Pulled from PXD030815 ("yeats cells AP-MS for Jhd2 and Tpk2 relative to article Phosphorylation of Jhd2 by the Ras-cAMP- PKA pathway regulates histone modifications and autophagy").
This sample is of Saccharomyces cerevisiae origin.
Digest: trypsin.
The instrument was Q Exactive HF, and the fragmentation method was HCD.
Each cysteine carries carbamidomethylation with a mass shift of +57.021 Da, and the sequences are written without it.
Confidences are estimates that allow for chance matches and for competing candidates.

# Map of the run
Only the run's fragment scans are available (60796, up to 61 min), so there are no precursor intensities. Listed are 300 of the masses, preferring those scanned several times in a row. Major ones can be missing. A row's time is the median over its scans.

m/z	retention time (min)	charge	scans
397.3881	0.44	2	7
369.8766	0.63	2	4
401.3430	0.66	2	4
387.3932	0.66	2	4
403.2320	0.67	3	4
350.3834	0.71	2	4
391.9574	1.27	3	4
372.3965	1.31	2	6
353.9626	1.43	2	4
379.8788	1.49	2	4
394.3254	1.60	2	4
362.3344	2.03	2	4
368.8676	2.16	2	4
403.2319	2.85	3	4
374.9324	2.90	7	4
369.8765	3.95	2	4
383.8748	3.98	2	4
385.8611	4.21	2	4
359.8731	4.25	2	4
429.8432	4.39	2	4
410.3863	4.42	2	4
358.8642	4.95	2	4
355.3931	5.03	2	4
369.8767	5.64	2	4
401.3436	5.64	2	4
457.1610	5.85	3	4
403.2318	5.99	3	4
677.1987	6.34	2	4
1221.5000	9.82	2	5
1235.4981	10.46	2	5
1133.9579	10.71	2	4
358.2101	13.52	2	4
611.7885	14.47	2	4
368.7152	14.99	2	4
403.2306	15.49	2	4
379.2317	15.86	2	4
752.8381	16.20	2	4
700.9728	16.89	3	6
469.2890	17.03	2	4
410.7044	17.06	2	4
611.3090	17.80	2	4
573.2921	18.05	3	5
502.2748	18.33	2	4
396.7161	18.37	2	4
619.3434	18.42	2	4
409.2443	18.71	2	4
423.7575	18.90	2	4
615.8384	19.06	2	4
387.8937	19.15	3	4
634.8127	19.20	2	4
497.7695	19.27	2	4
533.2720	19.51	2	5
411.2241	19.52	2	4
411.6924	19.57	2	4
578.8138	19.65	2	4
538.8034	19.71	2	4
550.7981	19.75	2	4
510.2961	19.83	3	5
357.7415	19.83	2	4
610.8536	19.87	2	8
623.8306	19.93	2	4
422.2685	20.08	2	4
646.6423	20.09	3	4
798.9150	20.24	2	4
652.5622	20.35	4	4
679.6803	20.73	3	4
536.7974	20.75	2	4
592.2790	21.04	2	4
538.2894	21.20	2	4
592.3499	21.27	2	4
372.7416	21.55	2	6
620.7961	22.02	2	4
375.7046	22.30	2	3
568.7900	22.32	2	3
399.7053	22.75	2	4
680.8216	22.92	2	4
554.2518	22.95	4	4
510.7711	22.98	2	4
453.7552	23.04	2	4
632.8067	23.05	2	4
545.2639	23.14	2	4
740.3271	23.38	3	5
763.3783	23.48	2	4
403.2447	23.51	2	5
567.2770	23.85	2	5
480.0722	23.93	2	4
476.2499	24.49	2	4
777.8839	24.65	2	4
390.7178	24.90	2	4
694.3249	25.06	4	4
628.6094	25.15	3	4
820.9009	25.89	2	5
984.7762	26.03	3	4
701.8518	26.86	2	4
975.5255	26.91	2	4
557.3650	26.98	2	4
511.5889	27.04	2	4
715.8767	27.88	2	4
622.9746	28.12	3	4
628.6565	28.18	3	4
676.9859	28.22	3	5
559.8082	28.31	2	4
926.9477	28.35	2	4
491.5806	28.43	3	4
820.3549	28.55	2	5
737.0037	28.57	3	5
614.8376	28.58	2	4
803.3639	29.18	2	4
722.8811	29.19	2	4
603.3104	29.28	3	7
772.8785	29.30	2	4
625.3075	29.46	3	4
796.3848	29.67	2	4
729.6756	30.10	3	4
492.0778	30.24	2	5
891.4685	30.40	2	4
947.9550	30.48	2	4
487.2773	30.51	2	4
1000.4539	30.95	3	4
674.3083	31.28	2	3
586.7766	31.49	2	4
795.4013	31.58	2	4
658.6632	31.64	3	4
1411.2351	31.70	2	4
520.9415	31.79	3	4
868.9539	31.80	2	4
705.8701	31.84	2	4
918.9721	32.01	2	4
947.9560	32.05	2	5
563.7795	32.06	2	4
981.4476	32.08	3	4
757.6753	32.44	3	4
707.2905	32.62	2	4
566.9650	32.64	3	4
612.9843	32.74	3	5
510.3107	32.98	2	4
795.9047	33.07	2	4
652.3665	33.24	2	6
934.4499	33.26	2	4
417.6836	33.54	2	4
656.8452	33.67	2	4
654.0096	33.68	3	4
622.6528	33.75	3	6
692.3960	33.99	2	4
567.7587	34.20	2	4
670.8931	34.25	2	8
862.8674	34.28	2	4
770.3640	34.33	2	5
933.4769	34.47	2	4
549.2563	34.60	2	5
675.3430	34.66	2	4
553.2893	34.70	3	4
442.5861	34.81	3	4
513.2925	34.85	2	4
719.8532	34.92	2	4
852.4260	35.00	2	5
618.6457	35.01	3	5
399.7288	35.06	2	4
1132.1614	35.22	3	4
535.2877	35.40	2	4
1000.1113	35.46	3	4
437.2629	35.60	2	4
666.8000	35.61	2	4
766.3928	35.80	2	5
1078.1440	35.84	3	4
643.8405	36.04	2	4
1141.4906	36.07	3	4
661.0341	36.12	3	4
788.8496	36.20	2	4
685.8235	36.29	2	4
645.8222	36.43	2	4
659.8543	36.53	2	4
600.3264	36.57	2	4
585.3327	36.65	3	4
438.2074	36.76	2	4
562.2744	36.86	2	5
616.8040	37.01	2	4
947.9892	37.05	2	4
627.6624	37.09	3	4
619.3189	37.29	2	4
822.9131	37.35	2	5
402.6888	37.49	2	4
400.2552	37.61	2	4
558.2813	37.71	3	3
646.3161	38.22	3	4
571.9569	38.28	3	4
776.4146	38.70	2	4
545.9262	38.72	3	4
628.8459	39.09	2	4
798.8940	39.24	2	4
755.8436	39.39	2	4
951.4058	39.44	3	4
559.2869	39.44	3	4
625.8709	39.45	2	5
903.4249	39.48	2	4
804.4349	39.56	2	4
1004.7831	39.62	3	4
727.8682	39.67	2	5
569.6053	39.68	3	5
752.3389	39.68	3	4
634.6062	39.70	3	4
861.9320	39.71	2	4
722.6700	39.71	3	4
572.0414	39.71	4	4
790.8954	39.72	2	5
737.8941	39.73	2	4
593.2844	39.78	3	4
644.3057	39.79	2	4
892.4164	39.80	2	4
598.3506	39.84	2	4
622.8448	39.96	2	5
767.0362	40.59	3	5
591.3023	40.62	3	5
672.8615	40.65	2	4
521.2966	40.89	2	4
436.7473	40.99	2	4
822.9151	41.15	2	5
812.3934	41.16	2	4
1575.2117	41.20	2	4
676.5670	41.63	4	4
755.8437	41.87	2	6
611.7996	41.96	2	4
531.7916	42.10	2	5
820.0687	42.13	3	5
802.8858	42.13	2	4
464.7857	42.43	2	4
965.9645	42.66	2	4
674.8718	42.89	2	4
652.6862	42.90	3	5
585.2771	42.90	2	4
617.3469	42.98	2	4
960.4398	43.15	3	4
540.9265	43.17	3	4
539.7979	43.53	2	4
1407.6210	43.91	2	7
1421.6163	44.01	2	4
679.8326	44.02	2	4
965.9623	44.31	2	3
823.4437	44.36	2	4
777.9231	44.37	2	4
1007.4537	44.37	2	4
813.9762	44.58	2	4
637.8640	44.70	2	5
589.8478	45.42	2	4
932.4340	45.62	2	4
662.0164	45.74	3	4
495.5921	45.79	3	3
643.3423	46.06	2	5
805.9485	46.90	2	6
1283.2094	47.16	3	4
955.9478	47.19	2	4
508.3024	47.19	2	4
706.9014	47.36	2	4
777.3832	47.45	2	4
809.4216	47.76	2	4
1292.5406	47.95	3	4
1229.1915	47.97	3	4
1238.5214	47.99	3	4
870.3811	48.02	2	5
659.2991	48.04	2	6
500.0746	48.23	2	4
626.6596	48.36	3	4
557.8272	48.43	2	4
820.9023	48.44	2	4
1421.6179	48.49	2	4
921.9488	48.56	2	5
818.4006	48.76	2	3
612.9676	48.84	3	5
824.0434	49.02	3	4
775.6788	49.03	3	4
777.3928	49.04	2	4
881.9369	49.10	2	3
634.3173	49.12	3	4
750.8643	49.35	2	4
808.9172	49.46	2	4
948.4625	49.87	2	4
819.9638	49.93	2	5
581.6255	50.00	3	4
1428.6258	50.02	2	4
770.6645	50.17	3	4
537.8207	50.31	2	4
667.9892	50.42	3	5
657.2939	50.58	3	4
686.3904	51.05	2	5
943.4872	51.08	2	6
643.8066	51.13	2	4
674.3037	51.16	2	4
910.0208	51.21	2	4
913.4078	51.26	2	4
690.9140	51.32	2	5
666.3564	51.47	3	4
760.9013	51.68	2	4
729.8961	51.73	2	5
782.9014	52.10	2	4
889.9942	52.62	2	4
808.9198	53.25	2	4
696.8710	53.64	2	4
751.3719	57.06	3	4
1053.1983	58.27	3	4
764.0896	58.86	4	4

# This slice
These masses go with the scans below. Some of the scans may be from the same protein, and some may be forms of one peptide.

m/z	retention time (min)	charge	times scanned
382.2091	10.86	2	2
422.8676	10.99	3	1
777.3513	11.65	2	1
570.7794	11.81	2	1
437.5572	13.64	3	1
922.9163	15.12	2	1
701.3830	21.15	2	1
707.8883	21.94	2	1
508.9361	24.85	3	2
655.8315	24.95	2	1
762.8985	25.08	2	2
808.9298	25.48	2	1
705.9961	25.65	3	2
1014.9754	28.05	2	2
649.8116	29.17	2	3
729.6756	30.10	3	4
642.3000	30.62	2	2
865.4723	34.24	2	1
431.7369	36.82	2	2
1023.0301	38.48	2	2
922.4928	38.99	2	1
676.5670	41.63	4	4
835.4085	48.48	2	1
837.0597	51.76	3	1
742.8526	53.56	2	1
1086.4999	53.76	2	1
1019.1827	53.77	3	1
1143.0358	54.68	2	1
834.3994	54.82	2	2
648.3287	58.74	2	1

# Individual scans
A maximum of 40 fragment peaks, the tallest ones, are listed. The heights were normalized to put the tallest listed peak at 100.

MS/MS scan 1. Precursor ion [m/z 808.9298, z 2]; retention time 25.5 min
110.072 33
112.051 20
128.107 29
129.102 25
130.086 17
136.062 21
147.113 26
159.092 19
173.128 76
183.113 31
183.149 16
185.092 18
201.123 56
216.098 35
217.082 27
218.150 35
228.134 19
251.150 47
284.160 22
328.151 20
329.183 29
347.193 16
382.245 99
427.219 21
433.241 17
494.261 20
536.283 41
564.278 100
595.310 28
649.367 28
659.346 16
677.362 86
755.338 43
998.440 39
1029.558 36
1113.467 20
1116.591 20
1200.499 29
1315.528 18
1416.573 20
Proposed sequence: NTLTASPDGTLIASAGK [0.85]
Fragment annotation:
129.102,y1-H2O
130.086,y1-NH3
147.113,y1
216.098,b2
329.183,b3
433.241,y5
1029.558,y11
1116.591,y12

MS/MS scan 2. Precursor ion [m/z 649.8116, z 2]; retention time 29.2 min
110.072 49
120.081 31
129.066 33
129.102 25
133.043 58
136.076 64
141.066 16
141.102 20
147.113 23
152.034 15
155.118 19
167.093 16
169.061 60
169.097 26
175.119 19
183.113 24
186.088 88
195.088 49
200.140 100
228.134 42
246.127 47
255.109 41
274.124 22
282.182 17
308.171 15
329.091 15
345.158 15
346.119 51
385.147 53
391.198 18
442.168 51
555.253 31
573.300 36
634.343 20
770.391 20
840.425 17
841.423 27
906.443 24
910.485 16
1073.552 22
Proposed sequence: GQCLATLLGHND [0.99]
Fragment annotation:
110.072,imm H
133.043,imm C(cam)
169.061,b2-NH3
186.088,b2
308.171,int LGH
329.091,b3-NH3
345.158,int CLA
346.119,b3
385.147,y3
442.168,y4
555.253,y5
840.425,y8

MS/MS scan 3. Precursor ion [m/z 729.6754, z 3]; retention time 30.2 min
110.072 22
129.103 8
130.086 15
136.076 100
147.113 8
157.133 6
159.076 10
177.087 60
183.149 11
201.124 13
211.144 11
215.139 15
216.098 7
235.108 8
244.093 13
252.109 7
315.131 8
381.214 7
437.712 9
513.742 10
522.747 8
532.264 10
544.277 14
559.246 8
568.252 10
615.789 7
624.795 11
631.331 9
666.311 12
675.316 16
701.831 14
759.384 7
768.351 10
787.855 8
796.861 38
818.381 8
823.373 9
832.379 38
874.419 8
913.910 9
Proposed sequence: GHSHIVQDCTLTADGAYALSA [0.99]
Fragment annotation:
110.072,imm H
136.076,imm Y
159.076,y2-H2O
177.087,y2
201.124,int LS
215.139,int TL
216.098,int QD-CO
235.108,int AY
244.093,int QD
315.131,int ADGA
437.712,b8²⁺
532.264,b5
559.246,b10-H2O²⁺
568.252,b10²⁺
615.789,b11-H2O²⁺
624.795,b11²⁺
631.331,b6
666.311,b12-H2O²⁺
675.316,b12²⁺
701.831,b13-H2O²⁺
759.384,b7
768.351,b14²⁺
787.855,b15-H2O²⁺
796.861,b15²⁺
823.373,b16-H2O²⁺
832.379,b16²⁺
874.419,b8
913.910,b17²⁺

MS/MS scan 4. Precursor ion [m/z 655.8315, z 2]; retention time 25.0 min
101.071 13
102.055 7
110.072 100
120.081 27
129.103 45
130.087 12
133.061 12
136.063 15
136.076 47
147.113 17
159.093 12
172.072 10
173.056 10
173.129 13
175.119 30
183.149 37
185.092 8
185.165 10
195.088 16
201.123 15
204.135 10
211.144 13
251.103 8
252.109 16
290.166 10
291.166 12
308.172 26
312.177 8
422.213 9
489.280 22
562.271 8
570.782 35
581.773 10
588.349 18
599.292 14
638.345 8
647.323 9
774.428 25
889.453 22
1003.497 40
Proposed sequence: LGHNDWVSQVR [0.99]
Fragment annotation:
101.071,imm Q
110.072,imm H
159.093,imm W
175.119,y1
195.088,int GH
252.109,int HN
308.172,b3
422.213,b4
489.280,y4
562.271,y9-NH3²⁺
570.782,y9²⁺
588.349,y5
599.292,y10²⁺
647.323,prec-NH3²⁺
774.428,y6
889.453,y7
1003.497,y8

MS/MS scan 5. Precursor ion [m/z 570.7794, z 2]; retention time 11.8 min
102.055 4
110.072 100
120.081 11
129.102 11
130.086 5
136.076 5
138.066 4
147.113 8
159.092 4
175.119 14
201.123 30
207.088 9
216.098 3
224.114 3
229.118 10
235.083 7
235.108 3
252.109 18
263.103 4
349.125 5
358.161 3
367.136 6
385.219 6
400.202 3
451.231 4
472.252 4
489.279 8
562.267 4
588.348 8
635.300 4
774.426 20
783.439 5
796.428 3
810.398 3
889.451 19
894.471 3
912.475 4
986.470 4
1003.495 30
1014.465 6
Relative to scan 4, this peptide measures about 170.10 Da lighter. The peaks in common include scan 4's y1, y4, y5, y6, y7 and y8. Shifted by that mass: that scan's b4 to 252.109 (b2 here).
Proposed sequence: HNDWVSQVR [0.99]
Fragment annotation:
110.072,imm H
159.092,imm W
175.119,y1
216.098,int SQ
224.114,a2
235.083,b2-NH3
252.109,b2
349.125,b3-H2O
367.136,b3
385.219,y3-NH3
472.252,y4-NH3
489.279,y4
562.267,prec-NH3²⁺
588.348,y5
774.426,y6
889.451,y7
986.470,y8-NH3
1003.495,y8

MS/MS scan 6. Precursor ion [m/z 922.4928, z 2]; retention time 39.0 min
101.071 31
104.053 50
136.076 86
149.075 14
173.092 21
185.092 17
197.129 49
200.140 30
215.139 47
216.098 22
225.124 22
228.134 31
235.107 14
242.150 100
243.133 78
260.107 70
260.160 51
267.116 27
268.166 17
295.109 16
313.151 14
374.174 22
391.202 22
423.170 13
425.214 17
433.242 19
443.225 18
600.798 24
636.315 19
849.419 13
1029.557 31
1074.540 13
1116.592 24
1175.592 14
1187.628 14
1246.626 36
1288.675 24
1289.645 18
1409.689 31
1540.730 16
Relative to scan 1, the neutral mass is about 227.13 Da heavier. Shared peaks include that scan's y5, y11 and y12. Moved by the same mass: scan 1's b2 to 443.225 (b4 here).
Proposed sequence: NINTLTASPDGTLIASAGK [0.90]
Fragment annotation:
200.140,a2
228.134,b2
425.214,b4-H2O
433.242,y5
443.225,b4
1029.557,y11
1116.592,y12
1187.628,y13
1288.675,y14

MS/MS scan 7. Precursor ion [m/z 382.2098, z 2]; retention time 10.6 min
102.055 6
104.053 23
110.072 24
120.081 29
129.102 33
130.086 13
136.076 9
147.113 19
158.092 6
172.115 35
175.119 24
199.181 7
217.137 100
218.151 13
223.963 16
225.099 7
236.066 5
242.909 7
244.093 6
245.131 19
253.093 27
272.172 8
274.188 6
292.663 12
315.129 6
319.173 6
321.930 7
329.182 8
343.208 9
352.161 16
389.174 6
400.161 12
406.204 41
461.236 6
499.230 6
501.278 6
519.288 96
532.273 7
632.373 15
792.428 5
Proposed sequence: MIISGSR [0.99]
Fragment annotation:
104.053,imm M
158.092,y1-NH3
175.119,y1
217.137,a2
245.131,b2
319.173,y3
389.174,y4-NH3
406.204,y4
501.278,y5-H2O
519.288,y5
632.373,y6

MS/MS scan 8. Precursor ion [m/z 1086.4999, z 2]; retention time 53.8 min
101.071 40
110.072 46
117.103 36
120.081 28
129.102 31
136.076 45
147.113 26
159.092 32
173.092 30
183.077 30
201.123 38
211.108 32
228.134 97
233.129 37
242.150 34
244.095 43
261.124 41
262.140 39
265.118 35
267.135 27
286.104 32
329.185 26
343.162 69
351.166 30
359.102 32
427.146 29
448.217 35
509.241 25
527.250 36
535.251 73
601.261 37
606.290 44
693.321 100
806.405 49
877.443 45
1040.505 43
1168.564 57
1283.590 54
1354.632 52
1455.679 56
Proposed sequence: VQDCTLTADGAYALSASWDK [0.99]
Fragment annotation:
101.071,imm Q
129.102,y1-H2O
136.076,imm Y
147.113,y1
159.092,imm W
173.092,int TA
201.123,int LS
211.108,b2-NH3
228.134,b2
244.095,int QD
262.140,y2
343.162,b3
448.217,y3
535.251,y4
606.290,y5
693.321,y6
806.405,y7
877.443,y8
1040.505,y9
1168.564,y11
1283.590,y12
1354.632,y13
1455.679,y14

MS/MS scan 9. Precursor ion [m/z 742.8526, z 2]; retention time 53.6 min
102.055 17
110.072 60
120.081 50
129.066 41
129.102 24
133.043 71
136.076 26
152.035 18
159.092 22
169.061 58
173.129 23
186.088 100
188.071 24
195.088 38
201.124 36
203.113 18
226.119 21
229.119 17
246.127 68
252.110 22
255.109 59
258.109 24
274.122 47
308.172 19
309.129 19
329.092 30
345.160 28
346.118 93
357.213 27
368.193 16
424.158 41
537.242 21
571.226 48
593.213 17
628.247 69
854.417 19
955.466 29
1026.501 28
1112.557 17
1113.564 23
Against scan 2, this peptide measures about 186.08 Da heavier. Shared peaks include that scan's b2 and b3. Moved by the same mass: scan 2's y3 to 571.226 (y4 here), y4 to 628.247 (y5 here), y8 to 1026.501 (y9 here).
Proposed sequence: GQCLATLLGHNDW [0.99]
Fragment annotation:
110.072,imm H
133.043,imm C(cam)
159.092,imm W
169.061,b2-NH3
186.088,b2
308.172,int LGH
309.129,int GHN
329.092,b3-NH3
345.160,int CLA
346.118,b3
424.158,int GHND
571.226,y4
628.247,y5
854.417,y7
955.466,y8
1026.501,y9

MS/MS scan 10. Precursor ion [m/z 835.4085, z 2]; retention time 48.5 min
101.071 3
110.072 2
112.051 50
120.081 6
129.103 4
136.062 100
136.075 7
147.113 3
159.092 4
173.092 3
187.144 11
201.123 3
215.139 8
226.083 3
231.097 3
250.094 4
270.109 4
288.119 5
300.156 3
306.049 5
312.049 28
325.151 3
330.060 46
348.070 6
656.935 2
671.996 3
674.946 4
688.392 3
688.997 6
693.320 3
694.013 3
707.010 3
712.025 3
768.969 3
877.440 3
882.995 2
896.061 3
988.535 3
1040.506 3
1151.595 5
Compared with scan 8, this peptide measures about 502.18 Da lighter. Recurring here: scan 8's y1, y6, y8 and y9.
Proposed sequence: TLTADGAYALSASWDK [0.75]
Fragment annotation:
129.103,y1-H2O
136.075,imm Y
147.113,y1
159.092,imm W
187.144,a2
215.139,b2
693.320,y6
877.440,y8
1040.506,y9

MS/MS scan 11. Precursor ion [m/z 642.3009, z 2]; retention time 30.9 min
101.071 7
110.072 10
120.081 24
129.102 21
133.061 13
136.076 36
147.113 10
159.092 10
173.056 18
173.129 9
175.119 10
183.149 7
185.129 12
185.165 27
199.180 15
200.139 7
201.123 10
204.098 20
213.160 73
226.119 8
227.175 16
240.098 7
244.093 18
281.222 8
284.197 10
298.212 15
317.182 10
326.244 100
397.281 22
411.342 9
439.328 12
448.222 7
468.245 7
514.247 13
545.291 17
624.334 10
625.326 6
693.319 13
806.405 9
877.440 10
Against scan 8, this peptide measures about 888.40 Da lighter. Shared peaks include that scan's y1, y3, y6, y7 and y8.
Proposed sequence: DGAYALSASWDK [0.99]
Fragment annotation:
129.102,y1-H2O
136.076,imm Y
147.113,y1
159.092,imm W
173.056,b2
244.093,b3
448.222,y3
693.319,y6
806.405,y7
877.440,y8

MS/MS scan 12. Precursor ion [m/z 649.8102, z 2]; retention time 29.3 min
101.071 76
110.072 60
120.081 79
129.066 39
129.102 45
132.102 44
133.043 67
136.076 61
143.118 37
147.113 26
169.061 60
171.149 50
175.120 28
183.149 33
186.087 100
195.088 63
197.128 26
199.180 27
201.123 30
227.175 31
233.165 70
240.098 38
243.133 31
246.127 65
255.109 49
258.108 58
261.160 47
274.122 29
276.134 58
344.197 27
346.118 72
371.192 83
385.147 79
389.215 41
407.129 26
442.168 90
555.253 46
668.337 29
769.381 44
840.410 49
Same precursor as scan 2 and at about the same time. The peaks in common include that scan's b2, b3, y3, y4 and y5.
Proposed sequence: GQCLATLLGHND [0.99]
Fragment annotation:
101.071,imm Q
110.072,imm H
133.043,imm C(cam)
169.061,b2-NH3
186.087,b2
346.118,b3
385.147,y3
442.168,y4
555.253,y5
668.337,y6
769.381,y7

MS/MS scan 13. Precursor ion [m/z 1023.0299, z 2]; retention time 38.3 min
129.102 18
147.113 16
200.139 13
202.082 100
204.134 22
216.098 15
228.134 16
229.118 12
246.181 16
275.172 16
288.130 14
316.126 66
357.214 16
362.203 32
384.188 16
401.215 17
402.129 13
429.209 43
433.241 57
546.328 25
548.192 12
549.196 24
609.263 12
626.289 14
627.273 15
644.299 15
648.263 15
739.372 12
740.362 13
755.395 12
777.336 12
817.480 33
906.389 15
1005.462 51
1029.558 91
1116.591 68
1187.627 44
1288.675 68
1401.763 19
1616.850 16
Against scan 6, the neutral mass is about 201.07 Da heavier. Recurring here: that scan's y5, y11, y12, y13 and y14. Shifted by that mass: that scan's b2 to 429.209 (b4 here), b4 to 644.299 (b6 here).
Proposed sequence: NSNINTLTASPDGTLIASAGK [0.99]
Fragment annotation:
129.102,y1-H2O
147.113,y1
200.139,int NI-CO
202.082,b2
204.134,y2
216.098,int NT
228.134,int NI
275.172,y3
288.130,a3
316.126,b3
362.203,y4
401.215,a4
429.209,b4
433.241,y5
546.328,y6
626.289,b6-H2O
627.273,b6-NH3
644.299,b6
739.372,b7-H2O
740.362,b7-NH3
817.480,y9
1029.558,y11
1116.591,y12
1187.627,y13
1288.675,y14
1401.763,y15
1616.850,y17

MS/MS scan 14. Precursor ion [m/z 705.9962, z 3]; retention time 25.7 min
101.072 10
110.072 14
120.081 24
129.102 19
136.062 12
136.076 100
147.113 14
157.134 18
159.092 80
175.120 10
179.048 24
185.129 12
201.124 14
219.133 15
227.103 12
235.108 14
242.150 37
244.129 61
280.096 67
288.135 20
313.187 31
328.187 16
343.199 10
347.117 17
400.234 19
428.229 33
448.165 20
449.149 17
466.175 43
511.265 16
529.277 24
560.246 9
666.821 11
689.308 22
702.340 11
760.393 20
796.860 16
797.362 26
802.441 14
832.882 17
Proposed sequence: GHSHIVQDCTLTADGAYALS [0.60]
Fragment annotation:
101.072,imm Q
110.072,imm H
136.076,imm Y
201.124,y2-H2O
219.133,y2
796.860,b15²⁺
797.362,b15²⁺ iso1

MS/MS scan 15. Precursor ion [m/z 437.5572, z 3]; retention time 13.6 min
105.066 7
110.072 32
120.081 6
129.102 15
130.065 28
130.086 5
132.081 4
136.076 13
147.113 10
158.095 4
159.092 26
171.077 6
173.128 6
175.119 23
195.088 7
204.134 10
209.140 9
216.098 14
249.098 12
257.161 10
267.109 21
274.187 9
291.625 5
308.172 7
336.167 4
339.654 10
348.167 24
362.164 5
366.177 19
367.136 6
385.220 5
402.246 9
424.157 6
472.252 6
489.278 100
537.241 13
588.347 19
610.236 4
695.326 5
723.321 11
The same neutral mass as scan 4, at another charge, but 11 min earlier. The peaks in common include scan 4's b3, y1, y4 and y5.
Proposed sequence: LGHNDWVSQVR [0.99]
Fragment annotation:
110.072,imm H
159.092,imm W
175.119,y1
195.088,int GH
216.098,int SQ
257.161,y2-NH3
274.187,y2
308.172,b3
362.164,b6²⁺
367.136,int HND
385.220,y3-NH3
402.246,y3
424.157,int GHND
472.252,y4-NH3
489.278,y4
537.241,b5
588.347,y5
695.326,a6
723.321,b6

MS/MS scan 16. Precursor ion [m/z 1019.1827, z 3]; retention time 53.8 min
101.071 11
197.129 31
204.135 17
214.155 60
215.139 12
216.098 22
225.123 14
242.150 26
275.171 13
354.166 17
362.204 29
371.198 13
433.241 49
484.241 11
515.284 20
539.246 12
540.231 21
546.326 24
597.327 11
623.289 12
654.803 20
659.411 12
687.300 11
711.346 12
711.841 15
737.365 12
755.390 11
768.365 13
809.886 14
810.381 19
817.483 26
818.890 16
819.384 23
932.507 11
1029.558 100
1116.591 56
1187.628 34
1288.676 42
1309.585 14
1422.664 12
Compared with scan 13, this peptide measures about 1010.48 Da heavier. Shared peaks include that scan's y4, y5, y6, y9, y11, y12, y13 and y14.
Proposed sequence: QIEADFIGHNSNINTLTASPDGTLIASAGK [0.90]
Fragment annotation:
101.071,a1
197.129,int TL-H2O
204.135,y2
214.155,a2
215.139,int TL
216.098,int NT
225.123,b2-NH3
242.150,b2
275.171,y3
354.166,b3-NH3
362.204,y4
433.241,y5
484.241,int PDGTL
515.284,y11²⁺
539.246,b5-H2O
540.231,b5-NH3
546.326,y6
597.327,int PDGTLI
654.803,b12-H2O²⁺
659.411,y7
687.300,b6-NH3
711.346,b13-H2O²⁺
711.841,b13-NH3²⁺
768.365,b14-H2O²⁺
817.483,y9
818.890,b15-H2O²⁺
819.384,b15-NH3²⁺
932.507,y10
1029.558,y11
1116.591,y12
1187.628,y13
1288.676,y14
1309.585,b12-NH3
1422.664,b13-NH3

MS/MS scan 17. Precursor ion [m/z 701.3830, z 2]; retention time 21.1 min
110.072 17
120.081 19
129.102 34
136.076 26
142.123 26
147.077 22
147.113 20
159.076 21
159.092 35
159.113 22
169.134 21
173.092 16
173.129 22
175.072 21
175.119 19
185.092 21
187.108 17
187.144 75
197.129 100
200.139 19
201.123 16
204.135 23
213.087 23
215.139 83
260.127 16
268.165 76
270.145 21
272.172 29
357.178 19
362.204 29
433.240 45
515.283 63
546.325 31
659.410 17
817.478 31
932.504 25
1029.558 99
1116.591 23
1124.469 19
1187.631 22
Compared with scan 1, this peptide measures about 215.09 Da lighter. Recurring here: scan 1's y1, y5, y11 and y12.
Proposed sequence: LTASPDGTLIASAGK [0.99]
Fragment annotation:
129.102,y1-H2O
147.113,y1
159.076,int AS
173.092,int TA
185.092,int SP
187.108,y2-NH3
187.144,a2
197.129,b2-H2O
204.135,y2
213.087,int PD
215.139,b2
268.165,b3-H2O
357.178,int TASP
362.204,y4
433.240,y5
515.283,y11²⁺
546.325,y6
659.410,y7
817.478,y9
932.504,y10
1029.558,y11
1116.591,y12
1187.631,y13

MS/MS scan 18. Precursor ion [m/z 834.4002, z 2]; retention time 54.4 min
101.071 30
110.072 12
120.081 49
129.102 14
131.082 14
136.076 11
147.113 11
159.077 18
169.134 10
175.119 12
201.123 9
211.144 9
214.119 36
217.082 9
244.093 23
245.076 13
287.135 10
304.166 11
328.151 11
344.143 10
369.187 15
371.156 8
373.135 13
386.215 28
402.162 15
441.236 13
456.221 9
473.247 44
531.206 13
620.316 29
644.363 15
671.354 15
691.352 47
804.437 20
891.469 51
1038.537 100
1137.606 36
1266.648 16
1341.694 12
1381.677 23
Proposed sequence: SAQDEVFSLAFSPNR [0.90]
Fragment annotation:
101.071,imm Q
120.081,imm F
131.082,a2
159.077,b2
175.119,y1
201.123,int SL
217.082,int DE-CO
244.093,int QD
245.076,int DE
287.135,b3
344.143,int DEV
369.187,y3-NH3
373.135,int QDE
386.215,y3
402.162,b4
456.221,y4-NH3
473.247,y4
531.206,b5
620.316,y5
691.352,y6
804.437,y7
891.469,y8
1038.537,y9
1137.606,y10
1266.648,y11
1381.677,y12

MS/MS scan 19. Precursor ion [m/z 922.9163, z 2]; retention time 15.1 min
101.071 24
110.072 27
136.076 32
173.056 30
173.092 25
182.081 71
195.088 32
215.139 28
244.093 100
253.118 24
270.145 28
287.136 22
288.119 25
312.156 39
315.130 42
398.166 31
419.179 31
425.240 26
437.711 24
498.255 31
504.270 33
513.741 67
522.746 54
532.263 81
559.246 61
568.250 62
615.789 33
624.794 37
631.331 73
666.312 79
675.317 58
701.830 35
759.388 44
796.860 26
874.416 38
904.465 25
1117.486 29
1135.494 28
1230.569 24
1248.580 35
Relative to scan 3, the neutral mass is about 342.19 Da lighter. Recurring here: that scan's b6, b7, b8, b8²⁺, b10²⁺, b11²⁺, b12²⁺ and b15²⁺.
Proposed sequence: GHSHIVQDCTLTADGAY [0.99]
Fragment annotation:
101.071,imm Q
110.072,imm H
136.076,imm Y
173.056,int DG
173.092,int TA
182.081,y1
195.088,b2
215.139,int TL
244.093,int QD
253.118,y2
288.119,int TAD
315.130,int ADGA
419.179,b4
437.711,b8²⁺
504.270,a5
532.263,b5
559.246,b10-H2O²⁺
568.250,b10²⁺
615.789,b11-H2O²⁺
624.794,b11²⁺
631.331,b6
666.312,b12-H2O²⁺
675.317,b12²⁺
701.830,b13-H2O²⁺
759.388,b7
796.860,b15²⁺
874.416,b8
1117.486,b10-H2O
1135.494,b10
1230.569,b11-H2O
1248.580,b11

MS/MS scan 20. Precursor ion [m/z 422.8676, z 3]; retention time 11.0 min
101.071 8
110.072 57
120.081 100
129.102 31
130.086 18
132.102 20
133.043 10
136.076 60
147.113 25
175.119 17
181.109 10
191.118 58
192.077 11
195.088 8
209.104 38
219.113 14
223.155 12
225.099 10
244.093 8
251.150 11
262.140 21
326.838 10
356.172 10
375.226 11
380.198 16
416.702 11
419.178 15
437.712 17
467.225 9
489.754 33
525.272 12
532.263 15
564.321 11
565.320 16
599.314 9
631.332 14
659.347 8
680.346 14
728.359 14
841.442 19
Relative to scan 19, this peptide measures about 578.24 Da lighter. Recurring here: scan 19's b2, b4, b5, b6 and b8²⁺.
Proposed sequence: GHSHIVQDCTL [0.99]
Fragment annotation:
101.071,imm Q
110.072,imm H
132.102,y1
133.043,imm C(cam)
195.088,b2
380.198,b7²⁺
419.178,b4
437.712,b8²⁺
532.263,b5
631.332,b6

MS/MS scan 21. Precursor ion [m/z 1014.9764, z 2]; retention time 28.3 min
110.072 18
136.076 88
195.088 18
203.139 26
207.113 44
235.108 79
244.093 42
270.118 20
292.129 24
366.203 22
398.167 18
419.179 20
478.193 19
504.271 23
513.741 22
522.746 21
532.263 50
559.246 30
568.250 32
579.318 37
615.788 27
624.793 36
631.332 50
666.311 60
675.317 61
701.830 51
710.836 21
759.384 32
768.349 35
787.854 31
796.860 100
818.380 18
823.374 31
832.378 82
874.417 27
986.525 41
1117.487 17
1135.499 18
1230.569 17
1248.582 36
Compared with scan 3, this peptide measures about 158.07 Da lighter. Shared peaks include that scan's b7, b8, b10²⁺, b11²⁺, b12²⁺, b14²⁺, b15²⁺ and b16²⁺.
Proposed sequence: GHSHIVQDCTLTADGAYAL [0.99]
Fragment annotation:
110.072,imm H
136.076,imm Y
195.088,b2
203.139,y2
207.113,int AY-CO
235.108,int AY
244.093,int QD
292.129,int GAY
366.203,y3
419.179,b4
504.271,a5
532.263,b5
559.246,b10-H2O²⁺
568.250,b10²⁺
615.788,b11-H2O²⁺
624.793,b11²⁺
631.332,b6
666.311,b12-H2O²⁺
675.317,b12²⁺
701.830,b13-H2O²⁺
710.836,b13²⁺
759.384,b7
768.349,b14²⁺
787.854,b15-H2O²⁺
796.860,b15²⁺
823.374,b16-H2O²⁺
832.378,b16²⁺
874.417,b8
1117.487,b10-H2O
1135.499,b10
1230.569,b11-H2O
1248.582,b11

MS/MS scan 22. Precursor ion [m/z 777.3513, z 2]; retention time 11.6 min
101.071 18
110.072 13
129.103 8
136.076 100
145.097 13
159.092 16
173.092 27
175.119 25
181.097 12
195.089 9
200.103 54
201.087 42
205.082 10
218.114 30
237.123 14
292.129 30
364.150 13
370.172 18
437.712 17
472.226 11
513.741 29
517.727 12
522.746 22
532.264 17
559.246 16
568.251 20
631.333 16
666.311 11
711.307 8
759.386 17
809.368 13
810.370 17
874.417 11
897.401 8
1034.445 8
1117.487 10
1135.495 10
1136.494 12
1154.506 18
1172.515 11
Against scan 20, this peptide measures about 287.11 Da heavier. Shared peaks include that scan's b2, b5, b6 and b8²⁺.
Proposed sequence: GHSHIVQDCTLTAD [0.99]
Fragment annotation:
101.071,imm Q
110.072,imm H
195.089,b2
205.082,y2
437.712,b8²⁺
517.727,b9²⁺
532.264,b5
559.246,b10-H2O²⁺
568.251,b10²⁺
631.333,b6
666.311,b12-H2O²⁺
759.386,b7
874.417,b8
1034.445,b9
1117.487,b10-H2O
1135.495,b10
1136.494,b10 iso1

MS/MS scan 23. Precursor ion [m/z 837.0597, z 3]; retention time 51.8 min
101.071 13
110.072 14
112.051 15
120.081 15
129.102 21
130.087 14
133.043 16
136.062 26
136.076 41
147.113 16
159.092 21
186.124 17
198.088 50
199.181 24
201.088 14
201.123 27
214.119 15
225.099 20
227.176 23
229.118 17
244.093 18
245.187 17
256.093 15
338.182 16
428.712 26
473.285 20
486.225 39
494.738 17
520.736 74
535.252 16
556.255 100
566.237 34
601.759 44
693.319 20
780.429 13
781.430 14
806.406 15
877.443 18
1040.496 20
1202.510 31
Against scan 8, the neutral mass is about 337.17 Da heavier. The peaks in common include scan 8's y1, y4, y6, y7, y8 and y9.
Proposed sequence: SHIVQDCTLTADGAYALSASWDK [0.90]
Fragment annotation:
101.071,imm Q
110.072,imm H
129.102,y1-H2O
130.087,y1-NH3
133.043,imm C(cam)
136.076,imm Y
147.113,y1
159.092,imm W
225.099,b2
244.093,int ADG
338.182,b3
535.252,y4
693.319,y6
806.406,y7
877.443,y8
1040.496,y9

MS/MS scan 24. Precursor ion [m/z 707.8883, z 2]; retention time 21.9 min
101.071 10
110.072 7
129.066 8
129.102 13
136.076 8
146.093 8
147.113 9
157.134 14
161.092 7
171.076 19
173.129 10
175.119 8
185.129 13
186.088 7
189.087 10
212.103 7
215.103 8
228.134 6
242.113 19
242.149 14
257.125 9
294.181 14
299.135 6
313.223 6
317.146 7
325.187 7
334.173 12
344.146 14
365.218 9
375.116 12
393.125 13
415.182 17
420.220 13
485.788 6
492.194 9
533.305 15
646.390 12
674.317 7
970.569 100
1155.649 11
Proposed sequence: TSAGQPNLLLSASR [0.99]
Fragment annotation:
101.071,imm Q
129.066,int AG
161.092,a2
171.076,b2-H2O
175.119,y1
186.088,int GQ
189.087,b2
212.103,int PN
228.134,int NL
242.113,b3-H2O
257.125,int AGQ
299.135,b4-H2O
317.146,b4
325.187,int PNL
420.220,y4
485.788,y9²⁺
533.305,y5
646.390,y6
970.569,y9
1155.649,y11

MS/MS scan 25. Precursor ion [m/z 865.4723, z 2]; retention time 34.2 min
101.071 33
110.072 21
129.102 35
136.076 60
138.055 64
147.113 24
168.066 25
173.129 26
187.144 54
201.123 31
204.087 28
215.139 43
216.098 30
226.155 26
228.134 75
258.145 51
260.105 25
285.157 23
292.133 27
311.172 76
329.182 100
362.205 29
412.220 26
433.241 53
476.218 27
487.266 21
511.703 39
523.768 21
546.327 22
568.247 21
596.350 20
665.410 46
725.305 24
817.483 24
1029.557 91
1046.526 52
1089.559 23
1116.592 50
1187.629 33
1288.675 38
Against scan 1, this peptide measures about 113.09 Da heavier. Recurring here: scan 1's y1, y5, y11 and y12. Shifted by that mass: that scan's b2 to 329.182 (b3 here).
Proposed sequence: INTLTASPDGTLIASAGK [0.99]
Fragment annotation:
129.102,y1-H2O
147.113,y1
187.144,int TL-CO
215.139,int TL
216.098,int NT
228.134,b2
258.145,y3-NH3
311.172,b3-H2O
329.182,b3
362.205,y4
433.241,y5
546.327,y6
817.483,y9
1029.557,y11
1116.592,y12
1187.629,y13
1288.675,y14

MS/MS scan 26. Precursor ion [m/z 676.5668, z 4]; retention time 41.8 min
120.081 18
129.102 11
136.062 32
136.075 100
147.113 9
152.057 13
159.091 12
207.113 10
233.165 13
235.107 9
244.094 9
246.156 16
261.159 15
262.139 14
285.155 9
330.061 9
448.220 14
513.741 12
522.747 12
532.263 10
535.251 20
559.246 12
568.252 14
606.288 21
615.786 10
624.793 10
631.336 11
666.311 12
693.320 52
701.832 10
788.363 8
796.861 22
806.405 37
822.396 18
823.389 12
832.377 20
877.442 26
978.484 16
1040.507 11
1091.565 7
Relative to scan 23, the neutral mass is about 194.08 Da heavier. Shared peaks include scan 23's y1, y4, y6, y7, y8 and y9. Moved by the same mass: that scan's b3 to 532.263 (b5 here).
Proposed sequence: GHSHIVQDCTLTADGAYALSASWDK [0.99]
Fragment annotation:
129.102,y1-H2O
136.075,imm Y
147.113,y1
159.091,imm W
207.113,int AY-CO
235.107,int AY
244.094,int QD
262.139,y2
448.220,y3
532.263,b5
535.251,y4
559.246,b10-H2O²⁺
568.252,b10²⁺
606.288,y5
615.786,b11-H2O²⁺
624.793,b11²⁺
631.336,b6
666.311,b12-H2O²⁺
693.320,y6
701.832,b13-H2O²⁺
796.861,b15²⁺
806.405,y7
832.377,b16²⁺
877.442,y8
1040.507,y9

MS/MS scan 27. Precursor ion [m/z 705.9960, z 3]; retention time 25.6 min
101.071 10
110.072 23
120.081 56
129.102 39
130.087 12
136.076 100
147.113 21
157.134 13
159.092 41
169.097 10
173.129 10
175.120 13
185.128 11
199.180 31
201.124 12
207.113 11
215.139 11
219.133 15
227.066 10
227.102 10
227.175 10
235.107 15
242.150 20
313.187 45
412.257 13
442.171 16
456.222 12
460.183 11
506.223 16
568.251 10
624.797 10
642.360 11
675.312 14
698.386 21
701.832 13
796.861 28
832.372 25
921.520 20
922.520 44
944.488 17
Relative to scan 3, this peptide measures about 71.04 Da lighter. The peaks in common include that scan's b10²⁺, b11²⁺, b12²⁺, b15²⁺ and b16²⁺.
Proposed sequence: GHSHIVQDCTLTADGAYALS [0.90]
Fragment annotation:
101.071,imm Q
110.072,imm H
136.076,imm Y
201.124,y2-H2O
219.133,y2
568.251,b10²⁺
624.797,b11²⁺
675.312,b12²⁺
701.832,b13-H2O²⁺
796.861,b15²⁺
832.372,b16²⁺

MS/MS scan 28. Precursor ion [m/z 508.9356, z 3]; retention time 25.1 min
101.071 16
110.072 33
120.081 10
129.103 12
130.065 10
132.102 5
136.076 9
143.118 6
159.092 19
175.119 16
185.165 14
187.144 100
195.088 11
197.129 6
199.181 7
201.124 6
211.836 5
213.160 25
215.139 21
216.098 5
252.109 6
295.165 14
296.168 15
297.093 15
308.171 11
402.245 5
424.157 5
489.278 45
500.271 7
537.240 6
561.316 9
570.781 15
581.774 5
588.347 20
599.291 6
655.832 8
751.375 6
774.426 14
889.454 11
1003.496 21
Relative to scan 15, this peptide measures about 214.14 Da heavier. Recurring here: that scan's y1, y3, y4 and y5. Moved by the same mass: that scan's b5 to 751.375 (b7 here).
Proposed sequence: TLLGHNDWVSQVR [0.99]
Fragment annotation:
101.071,imm Q
110.072,imm H
159.092,imm W
175.119,y1
187.144,a2
195.088,int GH
197.129,b2-H2O
215.139,b2
216.098,int SQ
252.109,int HN
308.171,int LGH
402.245,y3
424.157,int GHND
489.278,y4
570.781,y9²⁺
588.347,y5
599.291,y10²⁺
655.832,y11²⁺
751.375,b7
774.426,y6
889.454,y7
1003.496,y8

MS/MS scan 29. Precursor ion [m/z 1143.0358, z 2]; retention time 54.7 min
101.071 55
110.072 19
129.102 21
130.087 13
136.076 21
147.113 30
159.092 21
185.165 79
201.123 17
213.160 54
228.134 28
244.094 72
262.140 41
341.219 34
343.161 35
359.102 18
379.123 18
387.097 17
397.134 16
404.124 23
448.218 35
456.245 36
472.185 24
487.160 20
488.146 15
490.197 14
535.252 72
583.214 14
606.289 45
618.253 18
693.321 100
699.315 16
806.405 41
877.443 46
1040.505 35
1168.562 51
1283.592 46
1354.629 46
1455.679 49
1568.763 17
Against scan 8, the neutral mass is about 113.07 Da heavier. Recurring here: that scan's y6, y7, y8, y9, y11, y12, y13 and y14. Moved by the same mass: that scan's b3 to 456.245 (b4 here).
Proposed sequence: IVQDCTLTADGAYALSASWDK [0.99]
Fragment annotation:
101.071,imm Q
129.102,y1-H2O
130.087,y1-NH3
136.076,imm Y
147.113,y1
159.092,imm W
185.165,a2
201.123,int LS
213.160,b2
228.134,int VQ
244.094,int QD
262.140,y2
341.219,b3
343.161,int VQD
404.124,int QDC
448.218,y3
456.245,b4
490.197,int DCTL
535.252,y4
606.289,y5
693.321,y6
699.315,b6-H2O
806.405,y7
877.443,y8
1040.505,y9
1168.562,y11
1283.592,y12
1354.629,y13
1455.679,y14
1568.763,y15

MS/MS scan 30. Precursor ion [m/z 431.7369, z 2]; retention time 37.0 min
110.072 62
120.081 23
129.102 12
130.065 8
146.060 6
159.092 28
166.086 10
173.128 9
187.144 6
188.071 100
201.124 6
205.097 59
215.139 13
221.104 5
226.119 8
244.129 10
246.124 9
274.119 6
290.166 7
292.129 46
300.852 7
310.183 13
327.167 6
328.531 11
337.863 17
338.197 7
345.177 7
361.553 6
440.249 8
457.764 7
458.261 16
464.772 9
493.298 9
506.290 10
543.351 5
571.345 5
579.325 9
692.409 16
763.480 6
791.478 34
Proposed sequence: DKTLISW [0.99]
Fragment annotation:
159.092,imm W
205.097,y1
226.119,b2-H2O
244.129,b2
274.119,y2-H2O
292.129,y2
327.167,b3-H2O
345.177,b3
440.249,b4-H2O
458.261,b4
543.351,a5
571.345,b5

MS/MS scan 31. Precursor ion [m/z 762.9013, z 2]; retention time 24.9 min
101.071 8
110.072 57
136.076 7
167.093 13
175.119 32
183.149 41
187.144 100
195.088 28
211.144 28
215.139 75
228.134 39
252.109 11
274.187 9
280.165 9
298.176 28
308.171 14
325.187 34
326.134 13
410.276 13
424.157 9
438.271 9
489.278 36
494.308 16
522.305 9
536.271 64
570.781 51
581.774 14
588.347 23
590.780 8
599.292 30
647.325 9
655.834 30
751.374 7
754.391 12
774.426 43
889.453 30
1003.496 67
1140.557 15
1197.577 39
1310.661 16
Same neutral mass as scan 28, at another charge and at about the same time. The peaks in common include scan 28's y4, y5, y6, y7, y8, y9²⁺, y10²⁺ and y11²⁺.
Proposed sequence: TLLGHNDWVSQVR [0.99]
Fragment annotation:
101.071,imm Q
110.072,imm H
167.093,int GH-CO
175.119,y1
187.144,a2
195.088,int GH
215.139,b2
228.134,int QV
252.109,int HN
274.187,y2
308.171,int LGH
424.157,int GHND
489.278,y4
494.308,a5
522.305,b5
570.781,y9²⁺
588.347,y5
590.780,y10-NH3²⁺
599.292,y10²⁺
647.325,y11-NH3²⁺
655.834,y11²⁺
751.374,b7
754.391,prec-NH3²⁺
774.426,y6
889.453,y7
1003.496,y8
1140.557,y9
1197.577,y10
1310.661,y11

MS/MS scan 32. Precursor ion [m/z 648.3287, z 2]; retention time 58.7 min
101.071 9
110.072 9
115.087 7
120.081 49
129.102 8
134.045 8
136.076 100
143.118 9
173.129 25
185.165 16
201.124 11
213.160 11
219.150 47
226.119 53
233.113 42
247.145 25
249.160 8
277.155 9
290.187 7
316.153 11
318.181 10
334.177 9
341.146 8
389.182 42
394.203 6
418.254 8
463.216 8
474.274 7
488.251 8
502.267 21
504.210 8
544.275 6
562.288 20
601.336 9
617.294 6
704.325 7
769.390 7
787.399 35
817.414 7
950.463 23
Proposed sequence: VFSLDPQYLVD [0.99]
Fragment annotation:
101.071,imm Q
120.081,imm F
134.045,y1
136.076,imm Y
173.129,int SL-CO
185.165,int LV-CO
201.124,int SL
213.160,int LV
219.150,a2
226.119,int PQ
233.113,y2
247.145,b2
249.160,int YL-CO
277.155,int YL
316.153,int SLD
334.177,b3
341.146,int DPQ
389.182,int PQY
463.216,int FSLD
502.267,int PQYL
504.210,int DPQY
544.275,b5-H2O
562.288,b5
601.336,int PQYLV
769.390,b7-H2O
787.399,b7
950.463,b8

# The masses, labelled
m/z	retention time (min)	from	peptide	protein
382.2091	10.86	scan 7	MIISGSR	ASC1 (or a close relative)
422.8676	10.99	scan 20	GHSHIVQDCTL	ASC1
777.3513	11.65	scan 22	GHSHIVQDCTLTAD	ASC1
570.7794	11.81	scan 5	HNDWVSQVR	ASC1
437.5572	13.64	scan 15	LGHNDWVSQVR	ASC1
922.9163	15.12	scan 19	GHSHIVQDCTLTADGAY	ASC1
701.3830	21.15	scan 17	LTASPDGTLIASAGK	ASC1
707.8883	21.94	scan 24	TSAGQPNLLLSASR	ASC1
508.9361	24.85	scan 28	TLLGHNDWVSQVR	ASC1
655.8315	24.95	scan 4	LGHNDWVSQVR	ASC1
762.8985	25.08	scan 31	TLLGHNDWVSQVR	ASC1
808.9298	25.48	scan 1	NTLTASPDGTLIASAGK	ASC1
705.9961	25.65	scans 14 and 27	GHSHIVQDCTLTADGAYALS	ASC1
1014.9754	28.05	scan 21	GHSHIVQDCTLTADGAYAL	ASC1
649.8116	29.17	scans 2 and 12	GQCLATLLGHND	ASC1
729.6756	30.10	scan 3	GHSHIVQDCTLTADGAYALSA	ASC1
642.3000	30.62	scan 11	DGAYALSASWDK	ASC1
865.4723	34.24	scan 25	INTLTASPDGTLIASAGK	ASC1
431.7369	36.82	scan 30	DKTLISW	ASC1
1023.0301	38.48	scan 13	NSNINTLTASPDGTLIASAGK	ASC1
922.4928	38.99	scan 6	NINTLTASPDGTLIASAGK	ASC1
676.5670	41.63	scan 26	GHSHIVQDCTLTADGAYALSASWDK	ASC1
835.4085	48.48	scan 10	TLTADGAYALSASWDK (uncertain)	ASC1, if the peptide is right
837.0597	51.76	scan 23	SHIVQDCTLTADGAYALSASWDK	ASC1
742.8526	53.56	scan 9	GQCLATLLGHNDW	ASC1
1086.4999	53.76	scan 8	VQDCTLTADGAYALSASWDK	ASC1
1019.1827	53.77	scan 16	QIEADFIGHNSNINTLTASPDGTLIASAGK	ASC1
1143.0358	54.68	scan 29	IVQDCTLTADGAYALSASWDK	ASC1
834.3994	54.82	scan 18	SAQDEVFSLAFSPNR	ASC1
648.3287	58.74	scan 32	VFSLDPQYLVD	ASC1

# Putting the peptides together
- Scans 1, 2, 3, 4, 5, 6, 7, 8, 9, 11, 12, 13, 15, 16, 17, 18, 19, 20, 21, 22, 23, 24, 25, 26, 27, 28, 29, 30, 31 and 32: 27 peptides of Small ribosomal subunit protein RACK1 (ASC1, P38011). These scans cover residues 25-45, 63-87, 121-127, 138-155, 187-216, 235-249 and 262-272 of its 319 residues. 1 of the peptides could also come from a close relative. Scans 10 and 14 may belong here too.